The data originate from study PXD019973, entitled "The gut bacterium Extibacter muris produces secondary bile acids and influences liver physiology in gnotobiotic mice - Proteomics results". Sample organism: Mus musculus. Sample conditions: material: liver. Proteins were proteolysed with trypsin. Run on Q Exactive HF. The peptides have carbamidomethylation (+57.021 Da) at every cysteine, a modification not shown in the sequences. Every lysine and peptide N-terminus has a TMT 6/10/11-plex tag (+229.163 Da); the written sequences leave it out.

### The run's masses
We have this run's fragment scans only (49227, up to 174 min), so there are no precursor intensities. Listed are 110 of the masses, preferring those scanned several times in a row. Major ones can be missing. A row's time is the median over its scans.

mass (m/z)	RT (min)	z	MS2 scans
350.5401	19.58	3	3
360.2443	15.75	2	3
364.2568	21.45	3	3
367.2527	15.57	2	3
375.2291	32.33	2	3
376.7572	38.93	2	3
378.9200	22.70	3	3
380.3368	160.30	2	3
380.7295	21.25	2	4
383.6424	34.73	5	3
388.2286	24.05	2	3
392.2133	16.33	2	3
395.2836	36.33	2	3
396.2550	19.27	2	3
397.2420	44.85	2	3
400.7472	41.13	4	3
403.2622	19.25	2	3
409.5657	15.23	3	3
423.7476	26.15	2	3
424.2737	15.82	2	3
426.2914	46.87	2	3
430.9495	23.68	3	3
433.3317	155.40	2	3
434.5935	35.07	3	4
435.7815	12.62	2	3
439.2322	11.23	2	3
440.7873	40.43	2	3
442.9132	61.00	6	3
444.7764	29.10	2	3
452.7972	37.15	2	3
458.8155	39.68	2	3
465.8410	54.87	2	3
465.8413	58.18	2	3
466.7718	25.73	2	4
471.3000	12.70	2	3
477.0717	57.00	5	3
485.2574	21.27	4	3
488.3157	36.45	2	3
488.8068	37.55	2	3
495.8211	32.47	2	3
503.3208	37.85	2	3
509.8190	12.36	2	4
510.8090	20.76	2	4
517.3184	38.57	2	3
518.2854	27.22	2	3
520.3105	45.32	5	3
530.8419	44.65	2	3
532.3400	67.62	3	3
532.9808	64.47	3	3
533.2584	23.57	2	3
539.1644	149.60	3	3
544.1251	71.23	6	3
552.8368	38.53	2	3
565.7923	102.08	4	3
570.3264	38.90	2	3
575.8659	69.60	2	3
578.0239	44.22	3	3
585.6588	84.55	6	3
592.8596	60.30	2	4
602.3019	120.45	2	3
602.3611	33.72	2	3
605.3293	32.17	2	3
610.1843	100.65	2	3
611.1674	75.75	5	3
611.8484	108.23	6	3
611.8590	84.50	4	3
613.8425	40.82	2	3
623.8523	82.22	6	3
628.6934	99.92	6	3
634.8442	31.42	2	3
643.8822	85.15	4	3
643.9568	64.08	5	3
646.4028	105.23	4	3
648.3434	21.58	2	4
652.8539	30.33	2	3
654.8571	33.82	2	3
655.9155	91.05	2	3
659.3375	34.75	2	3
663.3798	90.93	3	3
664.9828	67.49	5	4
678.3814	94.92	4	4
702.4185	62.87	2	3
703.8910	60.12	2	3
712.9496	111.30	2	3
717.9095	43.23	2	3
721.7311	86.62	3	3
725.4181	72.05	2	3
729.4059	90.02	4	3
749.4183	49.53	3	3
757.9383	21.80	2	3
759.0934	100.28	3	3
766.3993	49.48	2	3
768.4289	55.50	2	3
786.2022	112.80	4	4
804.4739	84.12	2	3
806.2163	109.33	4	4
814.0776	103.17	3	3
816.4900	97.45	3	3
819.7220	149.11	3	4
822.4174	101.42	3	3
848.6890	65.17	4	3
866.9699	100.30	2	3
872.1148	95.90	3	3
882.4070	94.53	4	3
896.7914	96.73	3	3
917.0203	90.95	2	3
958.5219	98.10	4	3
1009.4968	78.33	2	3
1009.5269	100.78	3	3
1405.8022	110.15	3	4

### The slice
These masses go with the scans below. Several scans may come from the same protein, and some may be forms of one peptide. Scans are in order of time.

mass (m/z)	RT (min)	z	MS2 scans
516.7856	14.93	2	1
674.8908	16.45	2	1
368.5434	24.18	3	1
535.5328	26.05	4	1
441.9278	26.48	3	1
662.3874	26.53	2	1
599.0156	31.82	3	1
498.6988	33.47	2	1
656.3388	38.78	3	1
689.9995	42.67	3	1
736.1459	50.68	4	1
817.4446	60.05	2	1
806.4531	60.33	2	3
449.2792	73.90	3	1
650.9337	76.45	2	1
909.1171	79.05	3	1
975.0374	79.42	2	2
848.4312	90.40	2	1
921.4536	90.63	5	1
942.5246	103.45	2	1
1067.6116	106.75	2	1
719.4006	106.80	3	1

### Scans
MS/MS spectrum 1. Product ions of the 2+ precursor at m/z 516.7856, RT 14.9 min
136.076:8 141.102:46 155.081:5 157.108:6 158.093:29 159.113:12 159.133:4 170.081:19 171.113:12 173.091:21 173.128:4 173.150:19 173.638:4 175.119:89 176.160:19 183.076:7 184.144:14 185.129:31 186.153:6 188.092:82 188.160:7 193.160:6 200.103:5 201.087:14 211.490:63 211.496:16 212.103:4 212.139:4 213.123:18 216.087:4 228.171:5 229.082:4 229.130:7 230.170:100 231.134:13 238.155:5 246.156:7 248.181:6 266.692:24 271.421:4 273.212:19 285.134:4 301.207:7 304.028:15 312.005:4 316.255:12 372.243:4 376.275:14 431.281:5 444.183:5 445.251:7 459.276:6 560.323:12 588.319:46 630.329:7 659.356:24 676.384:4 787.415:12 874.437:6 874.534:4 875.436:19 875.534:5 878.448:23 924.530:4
Best hit: AGTEAQAR - almost certain
Assigned peaks:
230.170,cleaved tag
175.119,y1+
588.319,b4+
158.093,y1-NH3+
659.356,b5+
273.212,a1+
560.323,a4+
787.415,b6+
301.207,b1+
229.130,y2-NH3+
246.156,y2+
445.251,y4+
157.108,y1-H2O+
459.276,b3+
431.281,a3+

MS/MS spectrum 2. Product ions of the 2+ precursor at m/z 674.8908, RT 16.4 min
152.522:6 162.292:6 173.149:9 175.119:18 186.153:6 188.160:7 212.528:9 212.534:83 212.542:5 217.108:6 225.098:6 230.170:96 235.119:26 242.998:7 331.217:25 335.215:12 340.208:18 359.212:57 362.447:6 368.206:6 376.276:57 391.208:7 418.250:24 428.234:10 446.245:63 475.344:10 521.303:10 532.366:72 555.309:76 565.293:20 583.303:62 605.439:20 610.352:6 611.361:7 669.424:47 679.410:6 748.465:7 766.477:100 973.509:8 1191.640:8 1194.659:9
Best hit: ESHPHGVK - almost certain
Assigned peaks:
766.477,y5+
230.170,cleaved tag
555.309,a3+
532.366,y3+
446.245,b2+
583.303,b3+
359.212,b1+
376.276,y1+
669.424,y4+
235.119,internal-HP
331.217,a1+
418.250,a2+
565.293,b3-H2O+
335.215,y4++
475.344,y2+
428.234,b2-H2O+
973.509,b7+
391.208,internal-PHGV
225.098,internal-SH

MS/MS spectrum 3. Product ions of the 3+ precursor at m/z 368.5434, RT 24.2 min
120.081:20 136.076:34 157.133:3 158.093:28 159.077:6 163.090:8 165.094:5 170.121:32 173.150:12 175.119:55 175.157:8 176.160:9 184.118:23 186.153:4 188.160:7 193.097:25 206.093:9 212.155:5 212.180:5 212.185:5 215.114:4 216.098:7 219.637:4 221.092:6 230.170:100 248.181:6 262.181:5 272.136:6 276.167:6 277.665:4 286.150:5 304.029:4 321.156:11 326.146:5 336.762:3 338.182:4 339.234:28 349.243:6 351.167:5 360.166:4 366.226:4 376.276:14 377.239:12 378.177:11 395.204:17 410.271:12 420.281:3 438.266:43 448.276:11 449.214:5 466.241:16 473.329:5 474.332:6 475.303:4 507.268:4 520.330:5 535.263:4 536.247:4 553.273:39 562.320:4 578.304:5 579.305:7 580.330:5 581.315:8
Best hit: HALSAGYR - almost certain
Assigned peaks:
230.170,cleaved tag
175.119,y1+
438.266,b2+
553.273,y5+
136.076,imm. Y
158.093,y1-NH3+
339.234,a1+
193.097,internal-GY-CO
184.118,b1++
395.204,y3+
466.241,y4+
410.271,a2+
378.177,y3-NH3+
321.156,y2-NH3+
216.098,internal-SAG
221.092,internal-GY
159.077,internal-SA
449.214,y4-NH3+
338.182,y2+
535.263,y5-H2O+
219.637,b2++
536.247,y5-NH3+

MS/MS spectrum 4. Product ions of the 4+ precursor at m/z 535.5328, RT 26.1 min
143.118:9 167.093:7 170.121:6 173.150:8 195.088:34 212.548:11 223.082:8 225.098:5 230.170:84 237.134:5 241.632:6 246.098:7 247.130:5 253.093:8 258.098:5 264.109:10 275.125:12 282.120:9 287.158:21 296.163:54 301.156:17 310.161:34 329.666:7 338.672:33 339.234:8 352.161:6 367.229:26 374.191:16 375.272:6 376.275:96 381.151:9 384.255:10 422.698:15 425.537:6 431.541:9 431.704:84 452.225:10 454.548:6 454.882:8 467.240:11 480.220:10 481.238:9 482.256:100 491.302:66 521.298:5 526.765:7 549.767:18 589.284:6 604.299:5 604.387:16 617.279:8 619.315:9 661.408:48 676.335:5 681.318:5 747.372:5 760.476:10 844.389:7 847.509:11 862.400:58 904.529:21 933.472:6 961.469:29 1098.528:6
Best hit: HDHGADVHHGSVGLDK - almost certain
Assigned peaks:
482.256,b2+
376.275,y1+
431.704,b6++
230.170,cleaved tag
491.302,y2+
862.400,b6+
661.408,y4+
195.088,internal-HG
310.161,b3++
338.672,b4++
961.469,b7+
367.229,b1+
904.529,y7+
549.767,b8++
301.156,b3-H2O++
604.387,y3+
374.191,b5++
422.698,b6-H2O++
275.125,internal-HH
847.509,y6+
264.109,internal-HGS-H2O
760.476,y5+
619.315,b3+
282.120,internal-HGS
381.151,internal-DHGA
431.541,b10+++
481.238,b7++
253.093,internal-DH
339.234,a1+
844.389,b6-H2O+
167.093,internal-HG-CO
329.666,b4-H2O++
933.472,a7+
1098.528,b8+
352.161,internal-DVH
241.632,b2++
225.098,internal-DH-CO
521.298,y8++
237.134,internal-VH
747.372,b5+
676.335,b4+
681.318,b11-H2O++
247.130,internal-HH-CO

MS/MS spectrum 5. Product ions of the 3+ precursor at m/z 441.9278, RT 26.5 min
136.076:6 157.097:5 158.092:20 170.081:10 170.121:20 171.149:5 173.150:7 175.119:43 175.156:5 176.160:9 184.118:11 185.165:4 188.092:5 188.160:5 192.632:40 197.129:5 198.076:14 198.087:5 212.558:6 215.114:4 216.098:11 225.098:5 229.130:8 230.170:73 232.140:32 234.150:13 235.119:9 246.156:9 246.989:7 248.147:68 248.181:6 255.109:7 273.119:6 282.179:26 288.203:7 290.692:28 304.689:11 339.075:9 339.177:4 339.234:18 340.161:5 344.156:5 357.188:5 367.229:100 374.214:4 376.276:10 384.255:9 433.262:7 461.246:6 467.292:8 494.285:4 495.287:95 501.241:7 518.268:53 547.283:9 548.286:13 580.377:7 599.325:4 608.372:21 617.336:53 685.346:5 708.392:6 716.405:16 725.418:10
Best hit: HQLVVGSQAR - almost certain
Assigned peaks:
367.229,b1+
495.287,b2+
230.170,cleaved tag
248.147,b2++
518.268,y5+
617.336,y6+
175.119,y1+
608.372,b3+
158.092,y1-NH3+
339.234,a1+
716.405,y7+
304.689,b3++
216.098,internal-SQ
184.118,b1++
246.156,y2+
467.292,a2+
229.130,y2-NH3+
580.377,a3+
501.241,y5-NH3+
255.109,internal-GSQ-H2O
273.119,internal-GSQ
461.246,y4+
344.156,internal-GSQA
157.097,internal-VG
357.188,y3-NH3+
198.087,internal-SQ-H2O
374.214,y3+
599.325,y6-H2O+

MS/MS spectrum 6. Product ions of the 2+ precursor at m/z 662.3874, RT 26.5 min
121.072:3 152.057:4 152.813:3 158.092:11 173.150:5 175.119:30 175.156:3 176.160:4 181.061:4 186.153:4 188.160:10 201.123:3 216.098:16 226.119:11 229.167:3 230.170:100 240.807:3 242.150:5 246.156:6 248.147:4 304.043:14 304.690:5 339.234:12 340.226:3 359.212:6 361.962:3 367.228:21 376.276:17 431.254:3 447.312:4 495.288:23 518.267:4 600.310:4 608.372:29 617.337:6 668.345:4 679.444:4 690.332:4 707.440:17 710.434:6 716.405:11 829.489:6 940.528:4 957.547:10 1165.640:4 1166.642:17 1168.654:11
Same neutral mass as scan 5, in a different charge state and at about the same time. Recurring here: scan 5's b1+, b2+, b3+, y1+, y2+, y5+, y6+ and y7+.
Best hit: HQLVVGSQAR - almost certain
Assigned peaks:
230.170,cleaved tag
175.119,y1+
608.372,b3+
495.288,b2+
367.228,b1+
707.440,b4+
216.098,internal-SQ
339.234,a1+
158.092,y1-NH3+
716.405,y7+
957.547,y9+
829.489,y8+
617.337,y6+
246.156,y2+
242.150,internal-QL
679.444,a4+
600.310,y6-NH3+
940.528,y9-NH3+
518.267,y5+

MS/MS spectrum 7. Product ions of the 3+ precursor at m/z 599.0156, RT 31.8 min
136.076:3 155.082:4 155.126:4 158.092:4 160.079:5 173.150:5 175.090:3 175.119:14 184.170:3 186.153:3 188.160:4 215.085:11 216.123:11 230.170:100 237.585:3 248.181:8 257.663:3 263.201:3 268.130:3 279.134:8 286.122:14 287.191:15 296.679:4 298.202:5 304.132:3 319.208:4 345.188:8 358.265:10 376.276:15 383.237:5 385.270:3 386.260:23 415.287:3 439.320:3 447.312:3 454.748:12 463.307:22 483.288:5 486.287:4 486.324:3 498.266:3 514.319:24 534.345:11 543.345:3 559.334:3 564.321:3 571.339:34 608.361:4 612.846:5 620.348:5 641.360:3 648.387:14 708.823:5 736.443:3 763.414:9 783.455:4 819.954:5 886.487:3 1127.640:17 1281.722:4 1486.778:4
Best hit: GVQGPP(ox)GPTGKP(ox)GR - about even
Assigned peaks:
230.170,cleaved tag
571.339,b4+
514.319,b3+
386.260,b2+
1127.640,y9+
287.191,b1+
175.119,y1+
358.265,a2+
345.188,y3+
612.846,y10++
158.092,y1-NH3+
783.455,internal-P(ox)GPTGK
1281.722,y11+
641.360,y11++
543.345,a4+
564.321,y9++
268.130,internal-GPP(ox)
486.324,a3+

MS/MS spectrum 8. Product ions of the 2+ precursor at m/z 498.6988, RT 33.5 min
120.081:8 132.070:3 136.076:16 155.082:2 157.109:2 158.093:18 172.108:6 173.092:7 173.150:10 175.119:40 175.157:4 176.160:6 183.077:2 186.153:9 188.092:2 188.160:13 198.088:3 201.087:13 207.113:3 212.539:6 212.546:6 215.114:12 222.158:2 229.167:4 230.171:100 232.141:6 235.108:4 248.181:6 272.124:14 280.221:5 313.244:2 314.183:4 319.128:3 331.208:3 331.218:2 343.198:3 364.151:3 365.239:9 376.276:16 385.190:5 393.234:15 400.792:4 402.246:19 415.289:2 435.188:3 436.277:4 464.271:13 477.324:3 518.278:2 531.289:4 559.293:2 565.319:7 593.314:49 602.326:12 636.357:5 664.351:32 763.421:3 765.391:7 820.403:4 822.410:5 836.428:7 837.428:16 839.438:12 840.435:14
Best hit: none found

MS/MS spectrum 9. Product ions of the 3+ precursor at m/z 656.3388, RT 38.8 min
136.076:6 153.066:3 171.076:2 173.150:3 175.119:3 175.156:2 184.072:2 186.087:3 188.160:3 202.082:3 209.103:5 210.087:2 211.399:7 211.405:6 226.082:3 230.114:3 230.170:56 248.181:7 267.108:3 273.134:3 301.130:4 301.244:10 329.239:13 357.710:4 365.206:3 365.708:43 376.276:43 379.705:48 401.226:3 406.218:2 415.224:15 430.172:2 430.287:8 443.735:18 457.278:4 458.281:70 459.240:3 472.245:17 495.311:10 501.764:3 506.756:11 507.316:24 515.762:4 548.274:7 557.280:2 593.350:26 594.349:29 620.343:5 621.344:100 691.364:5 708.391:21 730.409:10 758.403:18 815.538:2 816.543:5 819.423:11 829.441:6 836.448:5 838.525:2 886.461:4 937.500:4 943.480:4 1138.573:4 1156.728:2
Best hit: VEYHAGGSTQNSMK - almost certain
Assigned peaks:
621.344,b3+
458.281,b2+
230.170,cleaved tag
379.705,b4++
376.276,y1+
594.349,y3+
593.350,a3+
507.316,y2+
708.391,y4+
443.735,b6++
758.403,b4+
472.245,b7++
415.224,b5++
329.239,b1+
506.756,b8-H2O++
819.423,y5-NH3+
301.244,a1+
730.409,a4+
430.287,a2+
829.441,b5+
136.076,imm. Y
691.364,y4-NH3+
209.103,internal-HA
836.448,y5+
886.461,b6+
301.130,internal-YH
1138.573,y9+
937.500,y6+
943.480,b7+
515.762,b8++
230.114,internal-TQ
202.082,internal-NS
186.087,internal-AGG
273.134,internal-YH-CO
557.280,b9-H2O++
406.218,b5-H2O++
184.072,internal-NS-H2O
430.172,internal-EYH

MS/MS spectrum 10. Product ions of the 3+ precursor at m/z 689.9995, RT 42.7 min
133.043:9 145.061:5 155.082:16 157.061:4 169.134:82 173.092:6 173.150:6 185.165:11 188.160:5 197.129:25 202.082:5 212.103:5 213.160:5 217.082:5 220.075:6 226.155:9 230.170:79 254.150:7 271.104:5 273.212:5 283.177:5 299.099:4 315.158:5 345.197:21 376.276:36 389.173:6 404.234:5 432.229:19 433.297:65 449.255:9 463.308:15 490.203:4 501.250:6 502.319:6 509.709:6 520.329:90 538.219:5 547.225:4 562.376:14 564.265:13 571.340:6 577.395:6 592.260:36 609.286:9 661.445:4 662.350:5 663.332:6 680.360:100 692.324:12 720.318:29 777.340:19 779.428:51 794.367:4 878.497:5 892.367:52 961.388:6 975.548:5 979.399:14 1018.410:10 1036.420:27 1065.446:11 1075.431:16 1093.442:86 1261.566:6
Best hit: DSCQGDSGGPVVCSGK - almost certain
Assigned peaks:
680.360,y4+
520.329,y3+
1093.442,b9+
169.134,internal-PV-CO
230.170,cleaved tag
433.297,y2+
892.367,b6+
779.428,y5+
376.276,y1+
592.260,b3+
720.318,b4+
1036.420,b8+
197.129,internal-PV
345.197,b1+
777.340,b5+
432.229,b2+
1075.431,b9-H2O+
155.082,internal-GP
979.399,b7+
564.265,a3+
692.324,a4+
1065.446,a9+
1018.410,b8-H2O+
133.043,imm. C(cam)
254.150,internal-GPV
663.332,y4-NH3+
502.319,y3-H2O+
961.388,b7-H2O+
212.103,internal-GGP
662.350,y4-H2O+
404.234,a2+
202.082,internal-SGG
145.061,internal-SG
878.497,y6+
975.548,y7+

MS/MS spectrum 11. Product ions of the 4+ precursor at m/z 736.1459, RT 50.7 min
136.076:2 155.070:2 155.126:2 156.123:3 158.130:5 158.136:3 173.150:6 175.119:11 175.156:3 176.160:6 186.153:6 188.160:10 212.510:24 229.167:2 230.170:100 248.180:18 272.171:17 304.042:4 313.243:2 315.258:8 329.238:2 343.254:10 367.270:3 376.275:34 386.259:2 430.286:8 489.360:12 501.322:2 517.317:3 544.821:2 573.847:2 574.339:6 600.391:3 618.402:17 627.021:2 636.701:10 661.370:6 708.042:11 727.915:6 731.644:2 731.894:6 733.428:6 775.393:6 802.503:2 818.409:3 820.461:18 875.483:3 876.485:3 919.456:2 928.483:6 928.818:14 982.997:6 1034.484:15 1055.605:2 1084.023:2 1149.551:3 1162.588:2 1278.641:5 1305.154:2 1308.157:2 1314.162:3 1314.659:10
Best hit: LSSGSEEDKKEEDSDEIK - almost certain
Assigned peaks:
230.170,cleaved tag
376.275,y1+
820.461,y5+
618.402,y3+
1034.484,b8+
489.360,y2+
708.042,b13+++
636.701,y10+++
343.254,b1+
430.286,b2+
315.258,a1+
574.339,b4+
731.894,prec-NH3++++
733.428,y4+
775.393,b15+++
661.370,b5+
517.317,b3+
818.409,b16+++
600.391,y3-H2O+
919.456,b7+
1162.588,b15++
731.644,prec-H2O++++

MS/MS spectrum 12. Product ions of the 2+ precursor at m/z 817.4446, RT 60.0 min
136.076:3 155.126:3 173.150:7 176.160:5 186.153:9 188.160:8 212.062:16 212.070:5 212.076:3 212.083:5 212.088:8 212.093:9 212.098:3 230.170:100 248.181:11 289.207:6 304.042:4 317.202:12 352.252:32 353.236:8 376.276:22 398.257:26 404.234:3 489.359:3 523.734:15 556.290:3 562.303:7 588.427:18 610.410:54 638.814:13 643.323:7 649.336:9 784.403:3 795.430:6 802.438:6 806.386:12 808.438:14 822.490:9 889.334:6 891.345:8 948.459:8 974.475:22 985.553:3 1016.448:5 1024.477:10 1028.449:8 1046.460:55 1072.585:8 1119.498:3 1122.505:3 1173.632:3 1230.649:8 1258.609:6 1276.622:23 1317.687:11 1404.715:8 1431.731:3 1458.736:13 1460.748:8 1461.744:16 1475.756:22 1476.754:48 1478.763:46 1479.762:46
Best hit: SSGTSYPDVLK plus a sodium ion in place of a proton (+21.982 Da), site not determined - highly likely
Assigned peaks:
230.170,cleaved tag
1046.460,b8+
376.276,y1+
588.427,y3+
808.438,prec-H2O++
317.202,b1+
1317.687,y10+
649.336,b5+
822.490,y5+
1230.649,y9+
1028.449,b8-H2O+
1072.585,y7+
562.303,b4+
1258.609,b10+
289.207,a1+
985.553,y6+
136.076,imm. Y
489.359,y2+
404.234,b2+
1173.632,y8+

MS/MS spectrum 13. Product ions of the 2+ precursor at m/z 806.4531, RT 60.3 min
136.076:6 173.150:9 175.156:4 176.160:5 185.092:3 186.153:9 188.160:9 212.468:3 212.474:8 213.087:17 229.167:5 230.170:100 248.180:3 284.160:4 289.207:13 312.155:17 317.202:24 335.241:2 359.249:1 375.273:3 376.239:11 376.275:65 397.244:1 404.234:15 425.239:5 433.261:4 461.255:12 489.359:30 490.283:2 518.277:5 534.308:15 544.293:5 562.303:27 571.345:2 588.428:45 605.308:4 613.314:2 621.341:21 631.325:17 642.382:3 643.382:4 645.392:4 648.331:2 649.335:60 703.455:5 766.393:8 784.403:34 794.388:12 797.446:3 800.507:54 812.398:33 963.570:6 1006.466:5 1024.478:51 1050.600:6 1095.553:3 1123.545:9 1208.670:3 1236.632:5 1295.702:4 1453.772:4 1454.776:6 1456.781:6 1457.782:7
Against scan 12, this peptide measures about 21.98 Da lighter. Recurring here: scan 12's b1+, b2+, b4+, b5+, y1+, y2+ and y3+. Moved by the same mass: that scan's b8+ to 1024.478, b10+ to 1236.632, y5+ to 800.507, y6+ to 963.570, y7+ to 1050.600.
Best hit: SSGTSYPDVLK - almost certain
Assigned peaks:
230.170,cleaved tag
376.275,y1+
649.335,b5+
800.507,y5+
1024.478,b8+
588.428,y3+
784.403,a6+
812.398,b6+
489.359,y2+
562.303,b4+
317.202,b1+
621.341,a5+
213.087,internal-PD
631.325,b5-H2O+
312.155,internal-PDV
534.308,a4+
404.234,b2+
289.207,a1+
461.255,b3+
794.388,b6-H2O+
376.239,a2+
1123.545,b9+
136.076,imm. Y
1050.600,y7+
963.570,y6+
544.293,b4-H2O+
1236.632,b10+
1006.466,b8-H2O+
425.239,internal-PDVL
703.455,y4+
1295.702,y10+
433.261,a3+
185.092,internal-PD-CO
1208.670,y9+
797.446,prec-H2O++
1095.553,a9+
359.249,y1-NH3+

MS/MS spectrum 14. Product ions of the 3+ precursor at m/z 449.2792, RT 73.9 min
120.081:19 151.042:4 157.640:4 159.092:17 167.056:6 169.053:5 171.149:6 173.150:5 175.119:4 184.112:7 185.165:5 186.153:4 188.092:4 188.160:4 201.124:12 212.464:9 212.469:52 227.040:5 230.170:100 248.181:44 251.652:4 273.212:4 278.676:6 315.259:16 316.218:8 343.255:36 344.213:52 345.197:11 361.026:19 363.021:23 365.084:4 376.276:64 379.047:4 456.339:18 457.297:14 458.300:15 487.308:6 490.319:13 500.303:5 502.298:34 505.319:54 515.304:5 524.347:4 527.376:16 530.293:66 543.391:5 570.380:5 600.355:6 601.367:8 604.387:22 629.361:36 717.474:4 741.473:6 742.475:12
Best hit: NWVLVEK - almost certain
Assigned peaks:
230.170,cleaved tag
530.293,b2+
376.276,y1+
505.319,y2+
344.213,b1+
629.361,b3+
502.298,a2+
604.387,y3+
159.092,imm. W
316.218,a1+
601.367,a3+
487.308,y2-H2O+
717.474,y4+

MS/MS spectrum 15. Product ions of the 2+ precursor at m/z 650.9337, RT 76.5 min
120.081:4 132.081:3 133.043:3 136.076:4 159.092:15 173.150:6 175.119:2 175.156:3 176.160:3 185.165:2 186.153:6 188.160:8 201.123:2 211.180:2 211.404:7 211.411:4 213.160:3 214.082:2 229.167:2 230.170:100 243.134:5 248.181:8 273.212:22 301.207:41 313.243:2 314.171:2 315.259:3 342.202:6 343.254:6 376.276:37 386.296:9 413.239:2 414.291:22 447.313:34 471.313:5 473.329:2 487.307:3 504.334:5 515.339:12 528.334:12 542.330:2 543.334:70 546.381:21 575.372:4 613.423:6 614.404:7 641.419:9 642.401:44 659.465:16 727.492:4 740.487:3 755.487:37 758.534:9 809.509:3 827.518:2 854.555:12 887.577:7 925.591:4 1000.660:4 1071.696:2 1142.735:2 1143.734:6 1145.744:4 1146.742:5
Best hit: ALEVLVAK - almost certain
Assigned peaks:
230.170,cleaved tag
543.334,b3+
642.401,b4+
301.207,b1+
755.487,b5+
376.276,y1+
447.313,y2+
414.291,b2+
273.212,a1+
546.381,y3+
659.465,y4+
854.555,b6+
515.339,a3+
758.534,y5+
386.296,a2+
887.577,y6+
614.404,a4+
342.202,internal-LEV
243.134,internal-LE
727.492,a5+
925.591,b7+
1000.660,y7+
213.160,internal-VL
185.165,internal-VL-CO
Further peaks fit a co-eluting peptide: LQGIVSWGSGCAQK/3 at m/z 650.36, with b2+ 471.313, y2+ 504.334, b3+ 528.334, y3+ 575.372, b4+ 641.419, b5+ 740.487, b6+ 827.518

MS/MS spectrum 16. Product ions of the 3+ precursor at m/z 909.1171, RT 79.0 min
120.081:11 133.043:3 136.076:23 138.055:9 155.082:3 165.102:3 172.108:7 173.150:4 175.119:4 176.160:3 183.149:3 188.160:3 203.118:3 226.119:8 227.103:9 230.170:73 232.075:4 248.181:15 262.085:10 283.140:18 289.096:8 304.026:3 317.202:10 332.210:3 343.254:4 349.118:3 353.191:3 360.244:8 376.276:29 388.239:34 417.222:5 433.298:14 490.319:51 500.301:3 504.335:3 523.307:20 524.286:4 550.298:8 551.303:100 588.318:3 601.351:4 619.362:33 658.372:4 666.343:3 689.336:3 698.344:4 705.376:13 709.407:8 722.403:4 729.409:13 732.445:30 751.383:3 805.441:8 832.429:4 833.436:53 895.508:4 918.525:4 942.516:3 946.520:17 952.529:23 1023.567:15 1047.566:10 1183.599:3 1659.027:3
Best hit: SAYPGQITSNM(ox)FCAGYLEGGK - almost certain
Assigned peaks:
551.303,b3+
230.170,cleaved tag
833.436,b6+
490.319,y3+
388.239,b2+
619.362,y4+
732.445,y5+
376.276,y1+
136.076,imm. Y
952.529,y7+
523.307,a3+
283.140,internal-PGQ
946.520,b7+
1023.567,y8+
433.298,y2+
705.376,b5+
120.081,imm. F
1047.566,b8+
317.202,b1+
262.085,internal-NM(ox)
360.244,a2+
289.096,internal-CAG
805.441,a6+
918.525,a7+
895.508,y6+
601.351,y4-H2O+
232.075,internal-CA
1183.599,y9+
133.043,imm. C(cam)
349.118,internal-SNM(ox)
155.082,internal-PG

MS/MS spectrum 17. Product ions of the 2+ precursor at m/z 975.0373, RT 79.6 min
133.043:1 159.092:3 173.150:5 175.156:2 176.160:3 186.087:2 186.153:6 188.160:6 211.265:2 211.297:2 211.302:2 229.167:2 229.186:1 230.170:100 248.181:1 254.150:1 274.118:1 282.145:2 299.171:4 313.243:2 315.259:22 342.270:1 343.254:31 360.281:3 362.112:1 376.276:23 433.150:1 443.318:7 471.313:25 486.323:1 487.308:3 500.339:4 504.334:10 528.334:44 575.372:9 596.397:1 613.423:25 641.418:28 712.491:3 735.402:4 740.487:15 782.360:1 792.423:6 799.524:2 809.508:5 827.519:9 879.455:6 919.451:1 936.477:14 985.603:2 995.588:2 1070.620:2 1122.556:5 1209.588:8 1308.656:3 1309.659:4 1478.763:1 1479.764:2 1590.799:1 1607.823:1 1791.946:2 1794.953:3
Best hit: LQGIVSWGSGCAQK - almost certain
Assigned peaks:
230.170,cleaved tag
528.334,b3+
343.254,b1+
641.418,b4+
471.313,b2+
613.423,a4+
376.276,y1+
315.259,a1+
740.487,b5+
936.477,y7+
504.334,y2+
575.372,y3+
827.519,b6+
1209.588,y9+
443.318,a2+
792.423,y5+
879.455,y6+
1122.556,y8+
809.508,b6-H2O+
500.339,a3+
1309.659,y10+ M+1
299.171,internal-QGI
735.402,y4+
487.308,y2-NH3+
1308.656,y10+
159.092,imm. W
712.491,a5+
186.087,internal-QG
1479.764,y12+ M+1
995.588,b7-H2O+
1070.620,b8+
799.524,a6+
486.323,y2-H2O+
133.043,imm. C(cam)
1478.763,y12+
274.118,internal-SW
362.112,internal-GSGC
919.451,y7-NH3+

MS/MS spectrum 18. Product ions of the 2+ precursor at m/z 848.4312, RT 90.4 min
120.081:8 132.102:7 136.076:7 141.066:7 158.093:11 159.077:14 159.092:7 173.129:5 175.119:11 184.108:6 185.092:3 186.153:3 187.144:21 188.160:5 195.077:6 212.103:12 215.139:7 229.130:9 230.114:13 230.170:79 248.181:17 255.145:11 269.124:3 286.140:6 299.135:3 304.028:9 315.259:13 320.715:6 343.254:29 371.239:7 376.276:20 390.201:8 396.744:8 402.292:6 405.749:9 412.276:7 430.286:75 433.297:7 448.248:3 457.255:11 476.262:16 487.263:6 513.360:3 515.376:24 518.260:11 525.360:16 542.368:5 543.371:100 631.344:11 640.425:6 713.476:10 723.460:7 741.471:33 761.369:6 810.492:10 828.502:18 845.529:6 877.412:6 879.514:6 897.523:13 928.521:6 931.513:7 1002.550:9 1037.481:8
Best hit: no peptide assigned

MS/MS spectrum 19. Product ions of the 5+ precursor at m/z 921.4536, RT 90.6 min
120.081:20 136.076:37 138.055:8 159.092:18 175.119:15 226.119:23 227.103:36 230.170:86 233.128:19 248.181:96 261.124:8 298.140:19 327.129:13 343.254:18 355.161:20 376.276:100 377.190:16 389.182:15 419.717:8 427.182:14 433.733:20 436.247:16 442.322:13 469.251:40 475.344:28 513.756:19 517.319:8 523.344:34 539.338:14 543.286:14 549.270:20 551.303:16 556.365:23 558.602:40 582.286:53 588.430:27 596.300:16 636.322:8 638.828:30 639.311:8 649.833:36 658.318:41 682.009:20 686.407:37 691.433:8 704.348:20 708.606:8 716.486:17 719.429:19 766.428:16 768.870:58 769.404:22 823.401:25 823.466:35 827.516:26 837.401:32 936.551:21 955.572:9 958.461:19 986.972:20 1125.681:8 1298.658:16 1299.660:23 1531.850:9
Best hit: STVHDQEHIMEHLEGVIDQPEAEMSPQELQLHYFK - highly likely
Assigned peaks:
376.276,y1+
230.170,cleaved tag
768.870,b11++
582.286,b8++
658.318,b15+++
558.602,b12+++
136.076,imm. Y
686.407,y3+
227.103,internal-PE
823.466,y4+
523.344,y2+
837.401,b12++
638.828,b9++
226.119,internal-QP
769.404,b5+
936.551,y5+
120.081,imm. F
355.161,internal-QPE
704.348,b10++
986.972,b15++
513.756,b7++
298.140,internal-PEA
958.461,b14++
766.428,y10++
436.247,y8+++
596.300,b13+++
427.182,internal-PEAE
1531.850,y10+
517.319,b3+
639.311,b14+++

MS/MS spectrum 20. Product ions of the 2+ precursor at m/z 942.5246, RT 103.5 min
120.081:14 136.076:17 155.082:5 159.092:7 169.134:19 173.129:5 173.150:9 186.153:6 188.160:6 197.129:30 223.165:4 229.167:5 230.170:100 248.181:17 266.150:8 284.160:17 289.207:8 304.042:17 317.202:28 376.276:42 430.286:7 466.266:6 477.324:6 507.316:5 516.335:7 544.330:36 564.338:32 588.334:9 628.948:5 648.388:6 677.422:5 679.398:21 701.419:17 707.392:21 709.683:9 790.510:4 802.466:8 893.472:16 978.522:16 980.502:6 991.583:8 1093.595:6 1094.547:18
Best hit: SLNYWSNLLGMK - almost certain
Assigned peaks:
230.170,cleaved tag
376.276,y1+
544.330,b3+
564.338,y3+
317.202,b1+
679.398,a4+
707.392,b4+
1094.547,b7+
136.076,imm. Y
893.472,b5+
991.583,y7+
289.207,a1+
159.092,imm. W
430.286,b2+
516.335,a3+
980.502,b6+
677.422,y4+
507.316,y2+
790.510,y5+

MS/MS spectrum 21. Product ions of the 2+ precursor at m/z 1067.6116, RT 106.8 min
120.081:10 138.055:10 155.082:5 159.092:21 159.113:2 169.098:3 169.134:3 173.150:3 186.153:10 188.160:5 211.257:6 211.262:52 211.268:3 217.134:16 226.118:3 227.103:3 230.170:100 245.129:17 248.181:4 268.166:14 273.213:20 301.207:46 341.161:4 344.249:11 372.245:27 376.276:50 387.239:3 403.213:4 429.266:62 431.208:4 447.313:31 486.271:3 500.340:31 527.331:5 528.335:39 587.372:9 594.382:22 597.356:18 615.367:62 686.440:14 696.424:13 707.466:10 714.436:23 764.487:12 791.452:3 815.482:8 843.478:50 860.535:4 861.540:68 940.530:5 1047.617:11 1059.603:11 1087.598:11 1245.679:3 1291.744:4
Best hit: AAGVSVEPFWPGLFAK - almost certain
Assigned peaks:
230.170,cleaved tag
861.540,y6+
429.266,b3+
615.367,b5+
843.478,b7+
376.276,y1+
301.207,b1+
528.335,b4+
447.313,y2+
500.340,a4+
372.245,b2+
714.436,b6+
594.382,y3+
159.092,imm. W
273.213,a1+
597.356,b5-H2O+
245.129,internal-PF
217.134,internal-PF-CO
268.166,internal-PGL
686.440,a6+
696.424,b6-H2O+
764.487,y5+
344.249,a2+
1059.603,a9+
1087.598,b9+
1047.617,y7+
120.081,imm. F
707.466,y4+
587.372,a5+
815.482,a7+
940.530,b8+
155.082,internal-PG
1291.744,y9+
431.208,internal-PFW
341.161,internal-WPG
486.271,internal-PGLFA
227.103,internal-EP

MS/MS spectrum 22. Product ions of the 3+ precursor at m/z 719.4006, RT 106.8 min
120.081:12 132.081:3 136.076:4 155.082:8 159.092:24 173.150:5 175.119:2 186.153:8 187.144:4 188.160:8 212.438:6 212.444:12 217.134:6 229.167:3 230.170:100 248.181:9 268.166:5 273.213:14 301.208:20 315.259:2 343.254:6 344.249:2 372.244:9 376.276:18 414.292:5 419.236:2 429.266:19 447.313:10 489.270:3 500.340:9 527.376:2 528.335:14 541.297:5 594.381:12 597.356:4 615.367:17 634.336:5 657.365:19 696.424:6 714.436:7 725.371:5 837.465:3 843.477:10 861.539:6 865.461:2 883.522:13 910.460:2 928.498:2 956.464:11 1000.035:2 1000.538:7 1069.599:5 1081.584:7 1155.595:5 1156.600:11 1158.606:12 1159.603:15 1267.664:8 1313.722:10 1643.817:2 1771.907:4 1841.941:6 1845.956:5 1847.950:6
Best hit: unassigned

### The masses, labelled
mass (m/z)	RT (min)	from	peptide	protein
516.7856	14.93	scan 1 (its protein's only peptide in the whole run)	AGTEAQAR	Plvap (rests on one peptide)
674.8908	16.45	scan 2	ESHPHGVK	Smap
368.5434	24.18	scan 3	HALSAGYR	Akr1a1
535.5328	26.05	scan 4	HDHGADVHHGSVGLDK	Mcfd2
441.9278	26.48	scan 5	HQLVVGSQAR	Uroc1
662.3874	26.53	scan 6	HQLVVGSQAR	Uroc1
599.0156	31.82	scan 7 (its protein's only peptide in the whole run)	GVQGPP(ox)GPTGKP(ox)GR (uncertain)	Col5a1, if the peptide is right (rests on one peptide)
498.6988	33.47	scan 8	unassigned	-
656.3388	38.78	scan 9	VEYHAGGSTQNSMK	Adk
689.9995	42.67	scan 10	DSCQGDSGGPVVCSGK	PRSS1 of Bos taurus, a contaminant
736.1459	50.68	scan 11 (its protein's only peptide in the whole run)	LSSGSEEDKKEEDSDEIK	Chordc1 (rests on one peptide)
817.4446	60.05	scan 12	SSGTSYPDVLK with a sodium ion in place of a proton (+21.982 Da); the site is not settled	PRSS1 of Bos taurus, a contaminant
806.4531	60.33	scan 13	SSGTSYPDVLK	PRSS1 of Bos taurus, a contaminant
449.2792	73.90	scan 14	NWVLVEK	Adk
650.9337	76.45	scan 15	ALEVLVAK	Akr1a1
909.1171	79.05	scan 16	SAYPGQITSNM(ox)FCAGYLEGGK	PRSS1 of Bos taurus, a contaminant
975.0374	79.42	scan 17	LQGIVSWGSGCAQK	PRSS1 of Bos taurus, a contaminant
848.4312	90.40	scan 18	unassigned	-
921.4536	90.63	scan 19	STVHDQEHIMEHLEGVIDQPEAEMSPQELQLHYFK	Mcfd2
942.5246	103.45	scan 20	SLNYWSNLLGMK	Glod4
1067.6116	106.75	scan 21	AAGVSVEPFWPGLFAK	Rplp1
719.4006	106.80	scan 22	unassigned	-

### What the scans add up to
- Scans 3 and 15: 2 peptides of Aldo-keto reductase family 1 member A1 (Akr1a1, Q9JII6). These scans cover residues 35-42 and 146-153 of its 325 residues.
- Scans 4 and 19: 2 peptides of Multiple coagulation factor deficiency protein 2 homolog (Mcfd2, Q8K5B2). These scans cover residues 27-77 of its 145 residues.
- Scans 9 and 14: 2 peptides of Adenosine kinase (Adk, P55264). These scans cover residues 74-87 and 171-177 of its 361 residues.
- Scans 10, 12, 13, 16 and 17: 4 peptides of Serine protease 1 (PRSS1, P00760, Bos taurus), a common contaminant. These scans cover residues 149-159 and 173-223 of its 246 residues.